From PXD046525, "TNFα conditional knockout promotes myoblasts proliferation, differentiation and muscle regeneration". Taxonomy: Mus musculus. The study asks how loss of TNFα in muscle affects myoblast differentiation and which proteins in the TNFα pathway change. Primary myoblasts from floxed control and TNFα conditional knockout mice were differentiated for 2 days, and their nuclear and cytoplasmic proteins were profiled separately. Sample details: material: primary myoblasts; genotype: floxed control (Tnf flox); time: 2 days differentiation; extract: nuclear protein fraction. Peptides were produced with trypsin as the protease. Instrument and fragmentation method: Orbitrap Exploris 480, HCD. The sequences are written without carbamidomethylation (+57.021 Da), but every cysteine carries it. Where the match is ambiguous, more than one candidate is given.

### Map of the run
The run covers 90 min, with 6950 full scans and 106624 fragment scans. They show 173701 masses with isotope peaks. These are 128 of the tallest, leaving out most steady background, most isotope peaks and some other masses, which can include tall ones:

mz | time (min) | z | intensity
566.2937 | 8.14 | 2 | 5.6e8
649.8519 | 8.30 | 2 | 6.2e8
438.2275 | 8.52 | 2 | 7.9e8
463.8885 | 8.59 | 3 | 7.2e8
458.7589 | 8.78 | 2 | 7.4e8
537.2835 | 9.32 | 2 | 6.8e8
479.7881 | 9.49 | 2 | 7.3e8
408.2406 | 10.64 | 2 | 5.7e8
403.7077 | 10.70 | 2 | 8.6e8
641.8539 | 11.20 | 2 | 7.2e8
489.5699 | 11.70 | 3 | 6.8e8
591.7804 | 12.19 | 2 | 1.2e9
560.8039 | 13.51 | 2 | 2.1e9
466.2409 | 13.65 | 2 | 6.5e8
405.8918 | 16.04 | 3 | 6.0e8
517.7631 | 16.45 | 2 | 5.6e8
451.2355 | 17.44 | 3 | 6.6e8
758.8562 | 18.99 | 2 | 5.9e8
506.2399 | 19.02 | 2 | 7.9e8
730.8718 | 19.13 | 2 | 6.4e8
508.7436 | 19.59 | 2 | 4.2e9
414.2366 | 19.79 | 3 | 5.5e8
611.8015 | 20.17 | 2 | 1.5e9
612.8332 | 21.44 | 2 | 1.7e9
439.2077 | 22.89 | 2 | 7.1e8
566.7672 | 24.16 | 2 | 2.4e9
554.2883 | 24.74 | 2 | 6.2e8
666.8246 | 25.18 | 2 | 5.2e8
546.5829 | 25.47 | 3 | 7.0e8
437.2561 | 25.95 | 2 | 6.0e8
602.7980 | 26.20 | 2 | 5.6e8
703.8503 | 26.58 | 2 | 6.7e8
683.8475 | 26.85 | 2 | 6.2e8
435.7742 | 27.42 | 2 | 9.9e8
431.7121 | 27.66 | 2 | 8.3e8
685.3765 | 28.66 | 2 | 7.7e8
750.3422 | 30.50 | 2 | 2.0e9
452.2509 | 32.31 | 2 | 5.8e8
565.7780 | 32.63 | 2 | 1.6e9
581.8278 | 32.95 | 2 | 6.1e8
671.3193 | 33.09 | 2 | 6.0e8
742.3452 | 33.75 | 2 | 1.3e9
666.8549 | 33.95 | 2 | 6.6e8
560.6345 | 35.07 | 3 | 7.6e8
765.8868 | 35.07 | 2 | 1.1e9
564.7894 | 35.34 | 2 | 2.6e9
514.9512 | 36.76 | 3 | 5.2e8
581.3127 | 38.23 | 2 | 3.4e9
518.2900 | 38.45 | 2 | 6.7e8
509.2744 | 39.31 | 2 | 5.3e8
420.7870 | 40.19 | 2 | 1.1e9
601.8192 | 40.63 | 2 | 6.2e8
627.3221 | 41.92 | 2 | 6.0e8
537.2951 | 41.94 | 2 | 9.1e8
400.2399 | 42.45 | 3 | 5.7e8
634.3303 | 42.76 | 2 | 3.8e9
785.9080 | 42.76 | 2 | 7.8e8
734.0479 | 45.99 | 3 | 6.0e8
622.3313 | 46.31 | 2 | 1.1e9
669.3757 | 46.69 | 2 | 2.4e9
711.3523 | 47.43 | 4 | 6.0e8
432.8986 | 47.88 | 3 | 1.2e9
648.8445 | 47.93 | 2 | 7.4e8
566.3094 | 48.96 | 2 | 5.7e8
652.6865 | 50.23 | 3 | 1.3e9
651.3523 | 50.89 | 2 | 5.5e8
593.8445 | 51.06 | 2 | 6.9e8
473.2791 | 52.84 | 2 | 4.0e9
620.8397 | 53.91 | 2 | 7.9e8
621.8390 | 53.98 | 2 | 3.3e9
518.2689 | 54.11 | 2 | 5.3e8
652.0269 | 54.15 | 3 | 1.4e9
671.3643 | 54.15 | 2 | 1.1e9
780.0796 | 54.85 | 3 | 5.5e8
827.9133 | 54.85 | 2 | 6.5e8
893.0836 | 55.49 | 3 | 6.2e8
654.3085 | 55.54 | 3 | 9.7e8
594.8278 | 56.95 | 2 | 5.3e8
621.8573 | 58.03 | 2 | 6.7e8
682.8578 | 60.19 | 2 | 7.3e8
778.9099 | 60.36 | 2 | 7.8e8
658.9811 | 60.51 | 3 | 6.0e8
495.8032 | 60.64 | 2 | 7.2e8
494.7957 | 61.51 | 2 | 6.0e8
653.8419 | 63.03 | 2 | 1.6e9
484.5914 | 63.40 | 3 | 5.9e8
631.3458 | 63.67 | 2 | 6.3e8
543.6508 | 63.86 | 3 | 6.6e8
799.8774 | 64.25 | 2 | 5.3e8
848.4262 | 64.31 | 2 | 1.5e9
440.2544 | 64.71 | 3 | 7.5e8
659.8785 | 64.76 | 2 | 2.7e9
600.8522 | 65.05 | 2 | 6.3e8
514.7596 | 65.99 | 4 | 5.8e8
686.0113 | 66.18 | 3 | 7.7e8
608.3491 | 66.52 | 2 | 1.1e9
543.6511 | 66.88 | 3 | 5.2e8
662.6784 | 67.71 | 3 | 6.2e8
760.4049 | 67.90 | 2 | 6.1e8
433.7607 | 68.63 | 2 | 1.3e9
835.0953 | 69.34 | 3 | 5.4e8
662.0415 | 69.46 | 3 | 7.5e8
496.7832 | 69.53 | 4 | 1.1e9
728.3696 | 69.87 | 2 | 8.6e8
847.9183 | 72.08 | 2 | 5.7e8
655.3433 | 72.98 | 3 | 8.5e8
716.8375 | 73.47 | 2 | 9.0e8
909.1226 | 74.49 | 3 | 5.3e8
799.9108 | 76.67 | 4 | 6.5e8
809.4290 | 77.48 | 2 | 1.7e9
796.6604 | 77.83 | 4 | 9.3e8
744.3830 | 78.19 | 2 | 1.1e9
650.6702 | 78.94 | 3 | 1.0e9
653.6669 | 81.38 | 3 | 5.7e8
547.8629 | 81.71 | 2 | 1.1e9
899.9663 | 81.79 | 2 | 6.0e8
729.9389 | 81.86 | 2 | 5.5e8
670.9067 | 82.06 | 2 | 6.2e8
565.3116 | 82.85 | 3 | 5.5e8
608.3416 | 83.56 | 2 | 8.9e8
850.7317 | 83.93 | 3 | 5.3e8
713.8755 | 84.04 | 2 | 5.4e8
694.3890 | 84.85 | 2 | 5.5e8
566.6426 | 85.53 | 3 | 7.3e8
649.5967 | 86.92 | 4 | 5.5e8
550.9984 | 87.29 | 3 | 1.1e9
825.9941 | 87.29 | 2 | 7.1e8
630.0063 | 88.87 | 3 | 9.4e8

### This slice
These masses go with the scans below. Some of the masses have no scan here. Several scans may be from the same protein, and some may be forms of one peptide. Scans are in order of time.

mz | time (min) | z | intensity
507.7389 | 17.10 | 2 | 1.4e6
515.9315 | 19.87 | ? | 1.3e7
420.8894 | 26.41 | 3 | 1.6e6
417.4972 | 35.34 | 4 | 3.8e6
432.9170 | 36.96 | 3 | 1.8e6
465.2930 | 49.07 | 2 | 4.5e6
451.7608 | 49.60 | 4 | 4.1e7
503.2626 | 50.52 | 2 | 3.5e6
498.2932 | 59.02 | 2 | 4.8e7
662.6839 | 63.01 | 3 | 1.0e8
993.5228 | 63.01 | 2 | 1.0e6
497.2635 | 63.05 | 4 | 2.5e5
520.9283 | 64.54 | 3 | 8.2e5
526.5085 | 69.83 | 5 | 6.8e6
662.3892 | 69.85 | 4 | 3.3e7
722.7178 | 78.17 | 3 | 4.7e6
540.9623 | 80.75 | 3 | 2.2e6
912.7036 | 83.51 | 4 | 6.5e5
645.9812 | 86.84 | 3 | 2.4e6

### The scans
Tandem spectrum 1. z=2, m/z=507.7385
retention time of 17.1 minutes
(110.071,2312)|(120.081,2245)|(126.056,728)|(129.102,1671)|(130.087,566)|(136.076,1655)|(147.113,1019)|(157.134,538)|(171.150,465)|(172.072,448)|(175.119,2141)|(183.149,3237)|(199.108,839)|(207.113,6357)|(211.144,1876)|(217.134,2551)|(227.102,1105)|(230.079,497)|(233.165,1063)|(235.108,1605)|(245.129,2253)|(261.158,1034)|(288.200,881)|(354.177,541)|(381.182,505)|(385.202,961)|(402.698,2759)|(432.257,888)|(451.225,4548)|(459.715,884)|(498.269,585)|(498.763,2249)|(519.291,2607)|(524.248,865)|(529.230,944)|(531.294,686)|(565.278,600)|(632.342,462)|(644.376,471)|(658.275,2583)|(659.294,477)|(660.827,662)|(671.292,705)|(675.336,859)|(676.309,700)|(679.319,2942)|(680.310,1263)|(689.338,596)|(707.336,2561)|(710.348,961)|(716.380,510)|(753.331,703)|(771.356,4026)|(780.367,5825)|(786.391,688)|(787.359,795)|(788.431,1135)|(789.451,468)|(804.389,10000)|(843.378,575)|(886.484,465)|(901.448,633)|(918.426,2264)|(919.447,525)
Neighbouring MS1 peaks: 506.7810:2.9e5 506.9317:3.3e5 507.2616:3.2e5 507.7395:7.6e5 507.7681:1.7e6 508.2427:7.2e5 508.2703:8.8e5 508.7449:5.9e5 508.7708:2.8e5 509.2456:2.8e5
Peptide call: SFTCSGSLR
Estimated probability: 0.99
Source protein: MKIAA3006 protein (Zfp871, Q80T67)
Peak assignments: 175.12 y1 | 288.20 y2 | 432.26 y4 | 519.29 y5 | 679.32 y6 | 780.37 y7 | 235.11 b2 | 207.11 a2 | 120.08 imm F

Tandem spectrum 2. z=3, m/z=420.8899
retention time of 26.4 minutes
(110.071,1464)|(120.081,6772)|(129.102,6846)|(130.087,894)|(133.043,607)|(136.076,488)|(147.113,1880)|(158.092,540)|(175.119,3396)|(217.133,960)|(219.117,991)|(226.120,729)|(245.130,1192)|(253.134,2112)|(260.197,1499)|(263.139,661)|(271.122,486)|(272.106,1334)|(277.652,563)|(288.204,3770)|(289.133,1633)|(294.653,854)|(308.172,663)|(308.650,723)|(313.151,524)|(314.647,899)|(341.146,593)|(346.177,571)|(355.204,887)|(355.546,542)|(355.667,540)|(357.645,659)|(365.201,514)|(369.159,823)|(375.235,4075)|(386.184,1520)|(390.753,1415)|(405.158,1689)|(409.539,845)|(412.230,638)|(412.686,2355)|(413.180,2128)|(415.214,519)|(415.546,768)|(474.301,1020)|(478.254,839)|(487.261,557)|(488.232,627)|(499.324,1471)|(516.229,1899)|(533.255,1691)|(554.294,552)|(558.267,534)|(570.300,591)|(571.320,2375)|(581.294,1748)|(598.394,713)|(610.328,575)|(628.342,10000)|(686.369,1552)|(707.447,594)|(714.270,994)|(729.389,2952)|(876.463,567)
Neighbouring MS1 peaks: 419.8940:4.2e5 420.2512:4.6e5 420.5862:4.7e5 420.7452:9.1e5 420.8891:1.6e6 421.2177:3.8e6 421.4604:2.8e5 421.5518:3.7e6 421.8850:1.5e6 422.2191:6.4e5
Peptide call: KCPFT(-18.01)GNVSIR
Estimated probability: 0.90
Source protein: Small ribosomal subunit protein uS17 (Rps11, P62281)
Peak assignments: 175.12 y1 | 288.20 y2 | 375.24 y3 | 474.30 y4 | 289.13 b2 | 386.18 b3 | 533.26 b4 | 308.65 b5^2+ | 158.09 y1-17 | 571.32 y5-17 | 628.34 y6-17 | 478.25 y9-17^2+ | 558.27 y10-17^2+ | 271.12 b2-18 | 272.11 b2-17 | 369.16 b3-17 | 516.23 b4-17 | 415.21 precursor-17^3+ | 217.13 internal PF-28 | 245.13 internal PF | 405.16 internal CPF | 120.08 imm F | 133.04 imm C(cam) | 415.55 precursor-17^3+ iso1

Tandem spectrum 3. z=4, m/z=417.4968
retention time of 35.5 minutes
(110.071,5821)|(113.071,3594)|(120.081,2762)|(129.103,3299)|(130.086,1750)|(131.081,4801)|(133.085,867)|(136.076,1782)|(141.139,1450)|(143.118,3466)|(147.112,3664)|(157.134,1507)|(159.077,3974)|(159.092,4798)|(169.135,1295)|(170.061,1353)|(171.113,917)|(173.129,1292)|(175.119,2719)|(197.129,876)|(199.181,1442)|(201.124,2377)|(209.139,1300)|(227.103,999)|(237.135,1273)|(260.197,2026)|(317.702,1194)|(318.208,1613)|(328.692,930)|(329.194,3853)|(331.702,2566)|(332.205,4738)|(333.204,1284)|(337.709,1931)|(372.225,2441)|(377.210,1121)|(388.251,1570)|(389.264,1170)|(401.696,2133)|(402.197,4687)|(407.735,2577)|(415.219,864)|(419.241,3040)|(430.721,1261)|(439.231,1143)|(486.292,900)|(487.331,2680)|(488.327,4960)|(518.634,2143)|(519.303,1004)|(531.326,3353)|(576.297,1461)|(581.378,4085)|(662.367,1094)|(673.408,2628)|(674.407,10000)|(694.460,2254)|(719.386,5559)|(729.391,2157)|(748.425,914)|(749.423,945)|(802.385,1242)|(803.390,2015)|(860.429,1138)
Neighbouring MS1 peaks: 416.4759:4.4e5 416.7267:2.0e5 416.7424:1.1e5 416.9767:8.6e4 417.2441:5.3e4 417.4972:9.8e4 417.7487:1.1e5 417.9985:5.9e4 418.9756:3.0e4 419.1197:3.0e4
Peptide call: ITRPLLLMNDKPAGK
Estimated probability: 0.90
Source protein: Copine-2 (Cpne2, P59108)
Peak assignments: 147.11 y1 | 372.23 y4 | 729.39 y7 | 860.43 y8 | 430.72 y8^2+ | 518.63 y14^3+ | 581.38 b5 | 694.46 b6 | 129.10 y1-18 | 130.09 y1-17 | 197.13 b2-18

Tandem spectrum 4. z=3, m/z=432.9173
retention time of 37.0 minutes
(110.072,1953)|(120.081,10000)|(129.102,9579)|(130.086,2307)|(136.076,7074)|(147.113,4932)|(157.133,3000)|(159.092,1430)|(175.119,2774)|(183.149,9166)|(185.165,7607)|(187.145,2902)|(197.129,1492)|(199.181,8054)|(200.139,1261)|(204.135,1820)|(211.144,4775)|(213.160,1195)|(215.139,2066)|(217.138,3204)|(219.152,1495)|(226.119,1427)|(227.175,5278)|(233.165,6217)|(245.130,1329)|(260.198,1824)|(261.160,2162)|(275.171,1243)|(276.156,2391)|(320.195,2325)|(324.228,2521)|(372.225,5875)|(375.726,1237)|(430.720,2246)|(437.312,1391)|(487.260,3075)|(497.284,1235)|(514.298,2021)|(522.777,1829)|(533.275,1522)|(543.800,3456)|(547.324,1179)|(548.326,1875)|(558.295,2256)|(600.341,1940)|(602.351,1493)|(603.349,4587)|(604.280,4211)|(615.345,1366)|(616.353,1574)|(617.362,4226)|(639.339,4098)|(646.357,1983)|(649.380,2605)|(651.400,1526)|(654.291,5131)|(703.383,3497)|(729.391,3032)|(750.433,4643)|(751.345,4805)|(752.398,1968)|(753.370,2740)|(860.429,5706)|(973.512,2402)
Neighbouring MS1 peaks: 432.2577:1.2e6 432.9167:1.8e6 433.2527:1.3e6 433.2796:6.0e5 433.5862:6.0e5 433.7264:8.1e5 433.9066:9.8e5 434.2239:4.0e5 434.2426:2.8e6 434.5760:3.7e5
Compared with scan 3, the neutral mass is about 370.23 Da lighter. The peaks in common include that scan's y1, y4, y7, y8 and y8^2+. Moved by the same mass: scan 3's b5 to 211.14 (b2 here), b6 to 324.23 (b3 here).
Peptide call: PLLLMNDKPAGK
Estimated probability: 0.99
Source protein: Copine-2 (Cpne2, P59108)
Peak assignments: 147.11 y1 | 204.14 y2 | 275.17 y3 | 372.23 y4 | 615.35 y6 | 729.39 y7 | 860.43 y8 | 430.72 y8^2+ | 973.51 y9 | 487.26 y9^2+ | 543.80 y10^2+ | 600.34 y11^2+ | 211.14 b2 | 324.23 b3 | 437.31 b4 | 129.10 y1-18 | 130.09 y1-17 | 183.15 a2 | 226.12 internal PAG

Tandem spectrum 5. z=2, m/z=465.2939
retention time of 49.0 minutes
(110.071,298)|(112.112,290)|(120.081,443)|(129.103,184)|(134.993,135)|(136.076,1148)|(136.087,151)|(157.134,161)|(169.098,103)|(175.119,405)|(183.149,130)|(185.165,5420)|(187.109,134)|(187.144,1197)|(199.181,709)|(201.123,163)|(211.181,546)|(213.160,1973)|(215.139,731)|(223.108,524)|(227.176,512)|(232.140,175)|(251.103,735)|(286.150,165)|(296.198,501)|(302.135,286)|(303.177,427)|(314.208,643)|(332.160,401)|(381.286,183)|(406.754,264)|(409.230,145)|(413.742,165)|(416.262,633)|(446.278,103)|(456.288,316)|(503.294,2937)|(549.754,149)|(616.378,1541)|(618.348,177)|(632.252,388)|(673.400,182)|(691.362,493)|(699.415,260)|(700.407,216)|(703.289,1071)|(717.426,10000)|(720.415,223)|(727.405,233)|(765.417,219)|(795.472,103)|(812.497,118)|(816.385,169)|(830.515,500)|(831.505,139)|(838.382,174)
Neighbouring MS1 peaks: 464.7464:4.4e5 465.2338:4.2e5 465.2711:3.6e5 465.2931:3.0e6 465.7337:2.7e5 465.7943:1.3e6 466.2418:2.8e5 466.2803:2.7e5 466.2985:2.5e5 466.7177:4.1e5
Peptide call: VITLSLAGR
Estimated probability: 0.99
Source protein: Copine-2 (Cpne2, P59108)
Peak assignments: 175.12 y1 | 232.14 y2 | 303.18 y3 | 416.26 y4 | 503.29 y5 | 616.38 y6 | 717.43 y7 | 830.52 y8 | 213.16 b2 | 314.21 b3 | 286.15 y3-17 | 699.42 y7-18 | 812.50 y8-18 | 406.75 y8-18^2+ | 296.20 b3-18 | 185.17 a2 | 456.29 precursor-18^2+ | 187.14 internal IT-28 | 201.12 internal LS | 215.14 internal IT

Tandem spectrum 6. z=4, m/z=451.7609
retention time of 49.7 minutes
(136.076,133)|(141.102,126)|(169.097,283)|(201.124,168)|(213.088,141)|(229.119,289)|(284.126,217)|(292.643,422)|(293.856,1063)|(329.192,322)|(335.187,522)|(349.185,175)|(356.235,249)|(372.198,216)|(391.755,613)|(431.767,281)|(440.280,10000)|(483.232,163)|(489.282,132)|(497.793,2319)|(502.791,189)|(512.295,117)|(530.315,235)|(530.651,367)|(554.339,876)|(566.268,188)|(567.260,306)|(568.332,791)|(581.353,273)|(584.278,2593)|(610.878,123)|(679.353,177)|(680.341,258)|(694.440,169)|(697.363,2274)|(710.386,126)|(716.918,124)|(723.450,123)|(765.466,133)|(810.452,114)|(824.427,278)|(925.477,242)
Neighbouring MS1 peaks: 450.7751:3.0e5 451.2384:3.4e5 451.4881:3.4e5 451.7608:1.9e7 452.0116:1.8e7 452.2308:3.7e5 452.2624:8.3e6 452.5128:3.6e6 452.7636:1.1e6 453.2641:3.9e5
Peptide call: TNRPDIIDPAILRPGR
Estimated probability: 0.85
Could also be: TNRPDILDPALLRPGR (confidence 0.05); TNRPDLLDPALLRPGR (confidence 0.05)
Mass alone cannot separate the I and L versions.
Source protein: Transitional endoplasmic reticulum ATPase (Vcp, Q01853) (or a close relative)
Peak assignments under the best match: 329.19 y3 | 356.24 y6^2+ | 391.76 y7^2+ | 440.28 y8^2+ | 293.86 y8^3+ | 497.79 y9^2+ | 554.34 y10^2+ | 610.88 y11^2+ | 716.92 y13^2+ | 530.32 y14^3+ | 568.33 y15^3+ | 372.20 b3 | 584.28 b5 | 292.64 b5^2+ | 697.36 b6 | 349.19 b6^2+ | 810.45 b7 | 925.48 b8 | 581.35 y5-17 | 694.44 y6-17 | 431.77 y8-17^2+ | 489.28 y9-17^2+ | 566.27 b5-18 | 679.35 b6-18 | 680.34 b6-17 | 141.10 internal PA-28 | 169.10 internal PA | 201.12 internal DI-28 | 213.09 internal PD | 229.12 internal DI | 284.13 internal DPA | 483.23 internal NRPD | 530.65 y14^3+ iso1

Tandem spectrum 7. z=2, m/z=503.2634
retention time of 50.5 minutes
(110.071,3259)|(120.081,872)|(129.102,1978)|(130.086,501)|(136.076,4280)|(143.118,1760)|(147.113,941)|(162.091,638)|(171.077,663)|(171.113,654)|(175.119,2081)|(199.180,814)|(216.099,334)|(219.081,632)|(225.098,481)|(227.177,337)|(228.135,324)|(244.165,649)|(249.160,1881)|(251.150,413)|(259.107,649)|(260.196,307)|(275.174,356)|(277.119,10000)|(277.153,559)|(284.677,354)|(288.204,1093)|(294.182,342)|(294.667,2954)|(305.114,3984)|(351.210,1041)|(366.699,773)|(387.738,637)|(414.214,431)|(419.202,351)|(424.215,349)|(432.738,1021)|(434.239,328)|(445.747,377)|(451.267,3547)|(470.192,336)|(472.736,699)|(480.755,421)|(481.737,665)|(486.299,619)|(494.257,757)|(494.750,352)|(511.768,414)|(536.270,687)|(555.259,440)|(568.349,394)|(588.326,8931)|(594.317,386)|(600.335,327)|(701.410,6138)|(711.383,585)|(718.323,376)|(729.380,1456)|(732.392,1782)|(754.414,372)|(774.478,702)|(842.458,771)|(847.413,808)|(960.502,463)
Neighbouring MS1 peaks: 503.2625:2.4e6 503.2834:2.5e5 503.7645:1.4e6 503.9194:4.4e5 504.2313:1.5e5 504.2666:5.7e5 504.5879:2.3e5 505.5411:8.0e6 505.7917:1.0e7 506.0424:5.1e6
Peptide call: (+26.02)-DYLHYIR
Estimated probability: 0.80
Could also be: something else (confidence 0.20)
Source protein: Small ribosomal subunit protein uS17 (Rps11, P62281), if the peptide is right
Peak assignments: 175.12 y1 | 288.20 y2 | 451.27 y3 | 588.33 y4 | 294.67 y4^2+ | 701.41 y5 | 351.21 y5^2+ | 432.74 y6^2+ | 305.11 b2 | 555.26 b4 | 718.32 b5 | 434.24 y3-17 | 277.12 a2 | 494.26 precursor-18^2+ | 494.75 precursor-17^2+ | 249.16 internal YL-28 | 251.15 internal LH | 277.15 internal YL | 414.21 internal YLH | 110.07 imm H | 136.08 imm Y

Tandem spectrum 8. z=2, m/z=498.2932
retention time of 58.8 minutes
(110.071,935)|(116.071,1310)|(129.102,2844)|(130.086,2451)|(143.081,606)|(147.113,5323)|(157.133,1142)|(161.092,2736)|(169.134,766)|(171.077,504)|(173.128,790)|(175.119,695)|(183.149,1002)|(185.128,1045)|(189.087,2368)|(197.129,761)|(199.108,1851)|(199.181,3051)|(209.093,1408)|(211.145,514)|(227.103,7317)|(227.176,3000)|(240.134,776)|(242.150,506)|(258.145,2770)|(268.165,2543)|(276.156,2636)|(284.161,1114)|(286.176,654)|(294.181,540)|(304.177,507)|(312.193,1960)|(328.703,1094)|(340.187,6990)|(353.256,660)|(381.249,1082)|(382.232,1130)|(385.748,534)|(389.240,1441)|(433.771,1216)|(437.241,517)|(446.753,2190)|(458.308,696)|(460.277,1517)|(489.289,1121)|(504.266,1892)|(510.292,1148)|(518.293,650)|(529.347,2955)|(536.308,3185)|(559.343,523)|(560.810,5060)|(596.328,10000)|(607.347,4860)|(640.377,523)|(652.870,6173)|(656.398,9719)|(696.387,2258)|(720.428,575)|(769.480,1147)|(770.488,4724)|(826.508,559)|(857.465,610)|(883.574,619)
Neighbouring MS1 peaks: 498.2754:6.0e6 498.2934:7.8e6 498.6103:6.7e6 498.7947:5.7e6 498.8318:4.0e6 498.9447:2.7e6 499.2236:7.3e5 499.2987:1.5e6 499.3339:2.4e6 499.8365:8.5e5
Peptide call: TLKTYLEK
Estimated probability: 0.85
Could also be: something else (confidence 0.15)
Source protein: Izumo sperm-egg fusion protein 3 (Izumo3, A6PWV3)
Peak assignments: 147.11 y1 | 276.16 y2 | 389.24 y3 | 607.35 b5 | 304.18 b5^2+ | 720.43 b6 | 129.10 y1-18 | 130.09 y1-17 | 258.15 y2-18 | 197.13 b2-18 | 489.29 precursor-18^2+

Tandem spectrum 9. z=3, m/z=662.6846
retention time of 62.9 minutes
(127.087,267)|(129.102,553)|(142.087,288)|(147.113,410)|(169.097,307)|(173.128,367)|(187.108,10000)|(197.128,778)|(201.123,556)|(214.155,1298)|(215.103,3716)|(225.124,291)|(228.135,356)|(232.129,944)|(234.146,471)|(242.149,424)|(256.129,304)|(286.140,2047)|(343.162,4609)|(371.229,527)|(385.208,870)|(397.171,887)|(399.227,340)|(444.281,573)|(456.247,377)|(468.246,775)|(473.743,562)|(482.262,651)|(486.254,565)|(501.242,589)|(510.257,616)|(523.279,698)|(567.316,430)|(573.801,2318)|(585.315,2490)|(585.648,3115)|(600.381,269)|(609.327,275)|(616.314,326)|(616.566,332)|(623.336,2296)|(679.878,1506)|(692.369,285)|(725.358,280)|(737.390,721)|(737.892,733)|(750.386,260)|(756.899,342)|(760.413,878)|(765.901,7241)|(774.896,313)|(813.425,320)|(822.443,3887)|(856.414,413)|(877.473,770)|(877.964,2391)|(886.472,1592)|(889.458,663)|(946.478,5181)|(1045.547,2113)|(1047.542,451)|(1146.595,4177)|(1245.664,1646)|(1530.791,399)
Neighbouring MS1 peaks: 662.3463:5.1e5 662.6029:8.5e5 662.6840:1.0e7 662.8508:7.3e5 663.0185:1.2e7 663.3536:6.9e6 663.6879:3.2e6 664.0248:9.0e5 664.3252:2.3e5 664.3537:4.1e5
Peptide call: DVQIGDIVTVGECRPLSK
Estimated probability: 0.99
Source protein: Small ribosomal subunit protein uS17 (Rps11, P62281)
Peak assignments: 147.11 y1 | 234.15 y2 | 444.28 y4 | 600.38 y5 | 760.41 y6 | 889.46 y7 | 946.48 y8 | 473.74 y8^2+ | 1045.55 y9 | 523.28 y9^2+ | 1146.60 y10 | 573.80 y10^2+ | 1245.66 y11 | 623.34 y11^2+ | 679.88 y12^2+ | 737.39 y13^2+ | 1530.79 y14 | 765.90 y14^2+ | 822.44 y15^2+ | 886.47 y16^2+ | 215.10 b2 | 343.16 b3 | 456.25 b4 | 129.10 y1-18 | 756.90 y14-18^2+ | 877.47 y16-18^2+ | 877.96 y16-17^2+ | 187.11 a2 | 173.13 internal VT-28 | 201.12 internal VT | 214.16 internal QI-28 | 228.14 internal VQ | 242.15 internal QI | 286.14 internal IGD | 385.21 internal GDIV | 399.23 internal IGDI | 737.89 y13^2+ iso1

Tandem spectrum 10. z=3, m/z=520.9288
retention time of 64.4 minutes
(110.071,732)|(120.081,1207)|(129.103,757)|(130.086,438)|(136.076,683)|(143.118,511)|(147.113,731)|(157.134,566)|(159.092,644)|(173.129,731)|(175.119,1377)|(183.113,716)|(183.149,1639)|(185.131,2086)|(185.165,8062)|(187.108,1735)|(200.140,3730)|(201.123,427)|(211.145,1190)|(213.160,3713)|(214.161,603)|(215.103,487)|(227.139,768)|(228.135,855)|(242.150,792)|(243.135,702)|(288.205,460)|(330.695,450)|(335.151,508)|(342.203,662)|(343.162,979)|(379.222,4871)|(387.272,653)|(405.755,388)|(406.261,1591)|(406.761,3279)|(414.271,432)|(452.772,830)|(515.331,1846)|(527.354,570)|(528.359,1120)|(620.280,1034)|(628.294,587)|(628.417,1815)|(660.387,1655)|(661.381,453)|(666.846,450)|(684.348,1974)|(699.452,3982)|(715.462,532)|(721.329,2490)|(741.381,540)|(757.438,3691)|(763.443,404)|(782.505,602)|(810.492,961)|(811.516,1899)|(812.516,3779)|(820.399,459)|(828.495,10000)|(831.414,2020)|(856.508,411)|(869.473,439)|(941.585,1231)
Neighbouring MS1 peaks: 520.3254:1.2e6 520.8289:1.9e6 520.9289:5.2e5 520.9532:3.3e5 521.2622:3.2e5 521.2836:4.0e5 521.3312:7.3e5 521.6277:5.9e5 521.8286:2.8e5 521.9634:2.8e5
Compared with scan 9, the neutral mass is about 425.27 Da lighter. Recurring here: that scan's b2 and b3. Shifted by that mass: that scan's y5 to 175.12 (y1 here), y6 to 335.15 (y2 here), y9 to 620.28 (y5 here), y10 to 721.33 (y6 here), y11 to 820.40 (y7 here).
Peptide call: DVQIGDIVTVGECR
Estimated probability: 0.90
Source protein: Small ribosomal subunit protein uS17 (Rps11, P62281)
Peak assignments: 175.12 y1 | 335.15 y2 | 620.28 y5 | 721.33 y6 | 820.40 y7 | 215.10 b2 | 343.16 b3 | 628.29 b6 | 741.38 b7 | 187.11 a2

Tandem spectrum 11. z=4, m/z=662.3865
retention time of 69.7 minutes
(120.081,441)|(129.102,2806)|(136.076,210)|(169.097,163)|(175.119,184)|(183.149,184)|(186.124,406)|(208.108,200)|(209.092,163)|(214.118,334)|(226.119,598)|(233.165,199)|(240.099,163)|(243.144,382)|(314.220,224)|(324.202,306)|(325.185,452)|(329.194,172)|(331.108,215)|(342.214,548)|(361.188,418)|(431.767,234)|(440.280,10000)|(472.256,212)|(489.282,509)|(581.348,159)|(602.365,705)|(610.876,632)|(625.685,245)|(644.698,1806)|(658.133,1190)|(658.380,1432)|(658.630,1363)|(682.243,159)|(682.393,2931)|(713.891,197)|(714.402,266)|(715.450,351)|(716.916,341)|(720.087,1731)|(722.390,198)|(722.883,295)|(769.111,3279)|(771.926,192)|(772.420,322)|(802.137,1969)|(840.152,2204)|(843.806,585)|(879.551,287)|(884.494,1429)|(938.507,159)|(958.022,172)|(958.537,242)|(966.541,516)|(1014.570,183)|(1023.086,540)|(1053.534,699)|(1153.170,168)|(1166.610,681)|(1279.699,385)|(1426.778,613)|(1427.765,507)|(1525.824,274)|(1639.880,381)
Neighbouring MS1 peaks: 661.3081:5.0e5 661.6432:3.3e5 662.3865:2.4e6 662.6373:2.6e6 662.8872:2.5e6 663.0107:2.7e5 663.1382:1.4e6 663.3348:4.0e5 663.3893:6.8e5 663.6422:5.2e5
Relative to scan 6, this peptide measures about 842.50 Da heavier. Recurring here: that scan's y3, y8^2+, y11^2+ and y13^2+. Moved by the same mass, divided by the ion's charge: scan 6's b5 to 1426.78 (b13 here), b5^2+ to 713.89 (b13^2+ here).
Peptide call: KNVFIIGATNRPDIIDPAILRPGR
Estimated probability: 0.99
Source protein: Transitional endoplasmic reticulum ATPase (Vcp, Q01853)
Peak assignments: 175.12 y1 | 329.19 y3 | 879.55 y8 | 440.28 y8^2+ | 610.88 y11^2+ | 716.92 y13^2+ | 625.69 y17^3+ | 966.54 y18^2+ | 644.70 y18^3+ | 1023.09 y19^2+ | 682.39 y19^3+ | 720.09 y20^3+ | 1153.17 y21^2+ | 769.11 y21^3+ | 802.14 y22^3+ | 840.15 y23^3+ | 243.14 b2 | 342.21 b3 | 489.28 b4 | 602.37 b5 | 715.45 b6 | 1426.78 b13 | 713.89 b13^2+ | 884.49 b16^2+ | 581.35 y5-17 | 431.77 y8-17^2+ | 958.02 y18-17^2+ | 1014.57 y19-17^2+ | 226.12 b2-17 | 324.20 b3-18 | 325.19 b3-17 | 472.26 b4-17 | 314.22 a3 | 658.13 precursor-17^4+ | 169.10 internal PA | 186.12 internal NV-28 | 214.12 internal NV | 361.19 internal NVF | 120.08 imm F | 658.38 precursor-17^4+ iso1 | 658.63 precursor-17^4+ iso2

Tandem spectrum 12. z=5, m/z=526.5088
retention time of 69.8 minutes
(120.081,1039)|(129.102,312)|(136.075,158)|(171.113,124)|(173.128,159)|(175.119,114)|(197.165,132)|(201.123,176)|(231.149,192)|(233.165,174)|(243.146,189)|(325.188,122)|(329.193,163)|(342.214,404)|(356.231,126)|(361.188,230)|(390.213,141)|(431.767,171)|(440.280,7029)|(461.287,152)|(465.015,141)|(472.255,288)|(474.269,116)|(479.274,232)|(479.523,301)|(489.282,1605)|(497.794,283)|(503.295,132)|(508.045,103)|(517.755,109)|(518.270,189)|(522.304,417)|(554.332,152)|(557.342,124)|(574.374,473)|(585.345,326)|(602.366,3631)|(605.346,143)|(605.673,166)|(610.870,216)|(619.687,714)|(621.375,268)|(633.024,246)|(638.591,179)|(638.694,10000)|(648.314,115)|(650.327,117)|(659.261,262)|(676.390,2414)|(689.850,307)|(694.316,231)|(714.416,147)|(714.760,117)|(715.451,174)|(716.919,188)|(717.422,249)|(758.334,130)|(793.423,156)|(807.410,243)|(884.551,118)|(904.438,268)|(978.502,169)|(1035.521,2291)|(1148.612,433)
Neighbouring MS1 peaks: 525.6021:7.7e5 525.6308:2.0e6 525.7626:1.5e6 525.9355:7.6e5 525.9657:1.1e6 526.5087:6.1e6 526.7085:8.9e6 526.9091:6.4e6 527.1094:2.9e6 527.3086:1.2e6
Relative to scan 11, this peptide measures about 18.01 Da lighter. The peaks in common include that scan's b3, b4, b5, b6, y1, y3, y8^2+ and y13^2+. Moved by the same mass, divided by the ion's charge: that scan's y17^3+ to 619.69, y18^3+ to 638.69, y19^3+ to 676.39.
Peptide call: KNVFIIGAT(-18.01)NRPDIIDPAILRPGR
Estimated probability: 0.80
Could also be: something else (confidence 0.20)
Source protein: Transitional endoplasmic reticulum ATPase (Vcp, Q01853), if the peptide is right
Peak assignments: 175.12 y1 | 329.19 y3 | 356.23 y6^2+ | 440.28 y8^2+ | 497.79 y9^2+ | 554.33 y10^2+ | 716.92 y13^2+ | 619.69 y17^3+ | 638.69 y18^3+ | 676.39 y19^3+ | 243.15 b2 | 342.21 b3 | 489.28 b4 | 602.37 b5 | 715.45 b6 | 431.77 y8-17^2+ | 325.19 b3-17 | 472.26 b4-17 | 585.35 b5-17 | 461.29 a4 | 574.37 a5 | 171.11 internal IG | 361.19 internal NVF | 474.27 internal NVFI | 120.08 imm F | 717.42 y13^2+ iso1

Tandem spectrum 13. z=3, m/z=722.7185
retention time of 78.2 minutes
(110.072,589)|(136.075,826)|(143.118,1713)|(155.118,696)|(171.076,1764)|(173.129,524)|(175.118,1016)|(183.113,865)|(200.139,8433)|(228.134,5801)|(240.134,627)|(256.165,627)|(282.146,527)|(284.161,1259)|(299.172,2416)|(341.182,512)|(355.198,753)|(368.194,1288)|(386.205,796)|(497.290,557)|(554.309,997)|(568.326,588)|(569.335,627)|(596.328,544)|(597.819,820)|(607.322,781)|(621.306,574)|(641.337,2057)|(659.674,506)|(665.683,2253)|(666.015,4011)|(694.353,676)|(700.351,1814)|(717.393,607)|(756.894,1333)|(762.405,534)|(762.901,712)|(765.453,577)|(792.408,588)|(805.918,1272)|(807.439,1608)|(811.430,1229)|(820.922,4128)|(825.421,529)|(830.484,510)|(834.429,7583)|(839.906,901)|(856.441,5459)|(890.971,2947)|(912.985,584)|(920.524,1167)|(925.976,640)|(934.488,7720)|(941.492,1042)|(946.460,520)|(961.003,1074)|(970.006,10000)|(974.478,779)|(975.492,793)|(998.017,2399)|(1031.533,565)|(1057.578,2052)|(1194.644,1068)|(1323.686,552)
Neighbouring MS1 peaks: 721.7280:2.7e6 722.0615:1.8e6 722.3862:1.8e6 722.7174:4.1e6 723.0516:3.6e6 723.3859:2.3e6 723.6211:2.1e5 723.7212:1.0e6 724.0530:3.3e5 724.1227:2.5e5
Peptide call: NLASIGSSLEHHIIENIYR
Estimated probability: 0.99
Source protein: MKIAA3006 protein (Zfp871, Q80T67)
Peak assignments: 175.12 y1 | 694.35 y5 | 807.44 y6 | 920.52 y7 | 1057.58 y8 | 1194.64 y9 | 597.82 y9^2+ | 1323.69 y10 | 762.41 y12^2+ | 805.92 y13^2+ | 834.43 y14^2+ | 890.97 y15^2+ | 934.49 y16^2+ | 970.01 y17^2+ | 228.13 b2 | 299.17 b3 | 386.21 b4 | 825.42 y14-18^2+ | 925.98 y16-17^2+ | 961.00 y17-18^2+ | 282.15 b3-17 | 368.19 b4-18 | 792.41 b15-18^2+ | 200.14 a2 | 110.07 imm H | 136.08 imm Y | 762.90 y12^2+ iso1

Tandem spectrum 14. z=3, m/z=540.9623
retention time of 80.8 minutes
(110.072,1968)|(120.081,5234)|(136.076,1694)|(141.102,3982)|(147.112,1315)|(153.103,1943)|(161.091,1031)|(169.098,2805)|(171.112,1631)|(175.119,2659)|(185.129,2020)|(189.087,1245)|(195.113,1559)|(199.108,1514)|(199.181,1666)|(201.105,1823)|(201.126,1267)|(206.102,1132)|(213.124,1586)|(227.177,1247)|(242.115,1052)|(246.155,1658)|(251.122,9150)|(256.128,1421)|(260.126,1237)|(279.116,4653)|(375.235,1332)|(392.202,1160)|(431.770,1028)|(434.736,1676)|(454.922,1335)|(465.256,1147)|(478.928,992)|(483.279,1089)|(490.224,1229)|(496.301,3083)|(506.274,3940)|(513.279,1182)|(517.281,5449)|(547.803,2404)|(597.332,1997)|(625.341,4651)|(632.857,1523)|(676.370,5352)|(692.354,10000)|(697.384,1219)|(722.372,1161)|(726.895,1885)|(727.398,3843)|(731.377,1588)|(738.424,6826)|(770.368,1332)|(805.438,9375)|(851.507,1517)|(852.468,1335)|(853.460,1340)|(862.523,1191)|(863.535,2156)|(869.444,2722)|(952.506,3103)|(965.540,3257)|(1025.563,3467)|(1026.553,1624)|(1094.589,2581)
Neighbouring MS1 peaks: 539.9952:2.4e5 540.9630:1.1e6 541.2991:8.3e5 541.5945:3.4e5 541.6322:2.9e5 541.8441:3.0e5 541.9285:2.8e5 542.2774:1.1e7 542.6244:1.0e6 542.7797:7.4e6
Peptide call: APTSAVENILEHLAR
Estimated probability: 0.99
Source protein: Small ribosomal subunit protein bS6m (Mrps6, P58064)
Peak assignments: 175.12 y1 | 246.16 y2 | 496.30 y4 | 625.34 y5 | 738.42 y6 | 851.51 y7 | 965.54 y8 | 483.28 y8^2+ | 1094.59 y9 | 547.80 y9^2+ | 597.33 y10^2+ | 632.86 y11^2+ | 676.37 y12^2+ | 726.90 y13^2+ | 517.28 y14^3+ | 169.10 b2 | 770.37 b8 | 141.10 a2 | 242.12 internal TSA-18 | 260.13 internal TSA | 110.07 imm H

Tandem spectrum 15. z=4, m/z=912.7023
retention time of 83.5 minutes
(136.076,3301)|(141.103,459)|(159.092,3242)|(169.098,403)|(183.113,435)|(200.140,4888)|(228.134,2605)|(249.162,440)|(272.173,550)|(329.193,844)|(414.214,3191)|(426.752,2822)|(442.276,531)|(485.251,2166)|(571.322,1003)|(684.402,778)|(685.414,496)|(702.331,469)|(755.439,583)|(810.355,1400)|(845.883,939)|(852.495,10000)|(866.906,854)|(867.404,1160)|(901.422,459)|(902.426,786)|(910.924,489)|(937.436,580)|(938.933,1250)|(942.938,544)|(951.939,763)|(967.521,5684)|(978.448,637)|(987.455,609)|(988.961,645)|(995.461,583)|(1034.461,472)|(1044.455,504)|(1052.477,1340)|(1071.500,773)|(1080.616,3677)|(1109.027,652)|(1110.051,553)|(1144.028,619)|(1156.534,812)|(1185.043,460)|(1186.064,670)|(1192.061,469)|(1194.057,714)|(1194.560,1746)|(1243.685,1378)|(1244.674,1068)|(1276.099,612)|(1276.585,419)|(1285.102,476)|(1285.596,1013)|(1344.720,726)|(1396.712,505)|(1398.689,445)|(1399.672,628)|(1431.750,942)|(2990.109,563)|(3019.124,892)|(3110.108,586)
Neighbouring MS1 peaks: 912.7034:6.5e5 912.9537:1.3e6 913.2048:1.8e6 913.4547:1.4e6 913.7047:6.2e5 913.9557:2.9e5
Peptide call: NLWAPVADTHEGHITSDMQLSTYLDPALELGPR
Estimated probability: 0.99
Source protein: V-type proton ATPase subunit S1 (Atp6ap1, Q9R1Q9)
Peak assignments: 272.17 y2 | 329.19 y3 | 442.28 y4 | 571.32 y5 | 684.40 y6 | 755.44 y7 | 852.50 y8 | 426.75 y8^2+ | 967.52 y9 | 1080.62 y10 | 1243.69 y11 | 1344.72 y12 | 1431.75 y13 | 228.13 b2 | 414.21 b3 | 485.25 b4 | 1052.48 b19^2+ | 1109.03 b20^2+ | 1144.03 b21-17^2+ | 1194.06 b22-18^2+ | 1194.56 b22-17^2+ | 1276.10 b23-17^2+ | 200.14 a2 | 141.10 internal AP-28 | 169.10 internal AP | 136.08 imm Y | 159.09 imm W

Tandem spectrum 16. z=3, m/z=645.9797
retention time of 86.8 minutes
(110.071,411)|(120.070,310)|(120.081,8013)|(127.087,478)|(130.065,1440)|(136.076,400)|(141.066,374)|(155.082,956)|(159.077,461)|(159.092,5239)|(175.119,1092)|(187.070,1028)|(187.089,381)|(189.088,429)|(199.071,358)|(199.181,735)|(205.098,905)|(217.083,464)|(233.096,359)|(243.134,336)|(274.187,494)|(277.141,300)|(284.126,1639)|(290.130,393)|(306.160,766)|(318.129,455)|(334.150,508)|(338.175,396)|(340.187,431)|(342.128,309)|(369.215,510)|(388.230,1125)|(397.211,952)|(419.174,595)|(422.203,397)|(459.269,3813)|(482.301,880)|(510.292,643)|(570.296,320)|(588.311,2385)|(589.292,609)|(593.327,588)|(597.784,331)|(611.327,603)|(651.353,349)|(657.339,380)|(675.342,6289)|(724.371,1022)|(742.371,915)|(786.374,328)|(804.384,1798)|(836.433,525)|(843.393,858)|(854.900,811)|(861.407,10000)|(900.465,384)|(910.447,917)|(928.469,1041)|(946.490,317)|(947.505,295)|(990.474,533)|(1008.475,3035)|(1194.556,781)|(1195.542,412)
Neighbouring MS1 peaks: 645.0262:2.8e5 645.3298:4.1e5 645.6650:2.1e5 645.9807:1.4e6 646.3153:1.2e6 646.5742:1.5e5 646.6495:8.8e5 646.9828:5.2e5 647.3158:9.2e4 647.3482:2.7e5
Peptide call: GPELLTMWFGESEANVR
Estimated probability: 0.99
Source protein: Transitional endoplasmic reticulum ATPase (Vcp, Q01853)
Peak assignments: 175.12 y1 | 274.19 y2 | 388.23 y3 | 459.27 y4 | 588.31 y5 | 675.34 y6 | 338.18 y6^2+ | 804.38 y7 | 861.41 y8 | 1008.48 y9 | 1194.56 y10 | 597.78 y10^2+ | 155.08 b2 | 284.13 b3 | 397.21 b4 | 510.29 b5 | 928.47 b8 | 570.30 y5-18 | 657.34 y6-18 | 786.37 y7-18 | 843.39 y8-18 | 422.20 y8-18^2+ | 990.47 y9-18 | 593.33 b6-18 | 724.37 b7-18 | 910.45 b8-18 | 127.09 a2 | 369.22 a4 | 482.30 a5 | 900.47 a8 | 159.08 internal GE-28 | 187.07 internal GE | 189.09 internal ES-28 | 199.07 internal ES-18 | 205.10 internal FG | 217.08 internal ES | 233.10 internal TM | 243.13 internal EL | 290.13 internal MW-28 | 318.13 internal MW | 340.19 internal PEL | 419.17 internal TMW | 120.08 imm F | 159.09 imm W

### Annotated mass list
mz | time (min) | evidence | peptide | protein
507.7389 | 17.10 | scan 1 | SFTCSGSLR | Zfp871
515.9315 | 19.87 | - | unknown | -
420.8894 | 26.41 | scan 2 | KCPFT(-18.01)GNVSIR | Rps11
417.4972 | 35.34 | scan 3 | ITRPLLLMNDKPAGK | Cpne2
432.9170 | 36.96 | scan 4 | PLLLMNDKPAGK | Cpne2
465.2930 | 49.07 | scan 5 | VITLSLAGR | Cpne2
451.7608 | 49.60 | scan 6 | TNRPDIIDPAILRPGR | Vcp (or a close relative)
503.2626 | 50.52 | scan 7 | (+26.02)-DYLHYIR (uncertain) | Rps11, if the peptide is right
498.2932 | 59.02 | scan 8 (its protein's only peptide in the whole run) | TLKTYLEK | Izumo3 (rests on one peptide)
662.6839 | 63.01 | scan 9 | DVQIGDIVTVGECRPLSK | Rps11
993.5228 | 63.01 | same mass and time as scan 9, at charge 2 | DVQIGDIVTVGECRPLSK | Rps11
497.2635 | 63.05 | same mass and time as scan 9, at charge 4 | DVQIGDIVTVGECRPLSK | Rps11
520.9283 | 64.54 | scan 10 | DVQIGDIVTVGECR | Rps11
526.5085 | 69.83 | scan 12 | KNVFIIGAT(-18.01)NRPDIIDPAILRPGR (uncertain) | Vcp, if the peptide is right
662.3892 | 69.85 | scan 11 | KNVFIIGATNRPDIIDPAILRPGR | Vcp
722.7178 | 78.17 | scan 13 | NLASIGSSLEHHIIENIYR | Zfp871
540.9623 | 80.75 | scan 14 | APTSAVENILEHLAR | Mrps6
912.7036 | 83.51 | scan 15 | NLWAPVADTHEGHITSDMQLSTYLDPALELGPR | Atp6ap1
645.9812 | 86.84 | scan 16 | GPELLTMWFGESEANVR | Vcp

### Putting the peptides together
- Scans 1 and 13: 2 peptides of MKIAA3006 protein (Zfp871, Q80T67). These scans cover residues 41-59 and 371-379 of its 617 residues.
- Scans 2, 9 and 10: 3 peptides of Small ribosomal subunit protein uS17 (Rps11, P62281). These scans cover residues 59-69 and 119-136 of its 158 residues. Scan 7 may belong here too.
- Scans 3, 4 and 5: 3 peptides of Copine-2 (Cpne2, P59108). These scans cover residues 127-141 and 156-164 of its 548 residues.
- Scans 6, 11 and 16: 3 peptides of Transitional endoplasmic reticulum ATPase (Vcp, Q01853). These scans cover residues 544-560 and 615-638 of its 806 residues. 1 of the peptides could also come from a close relative. Scan 12 may belong here too.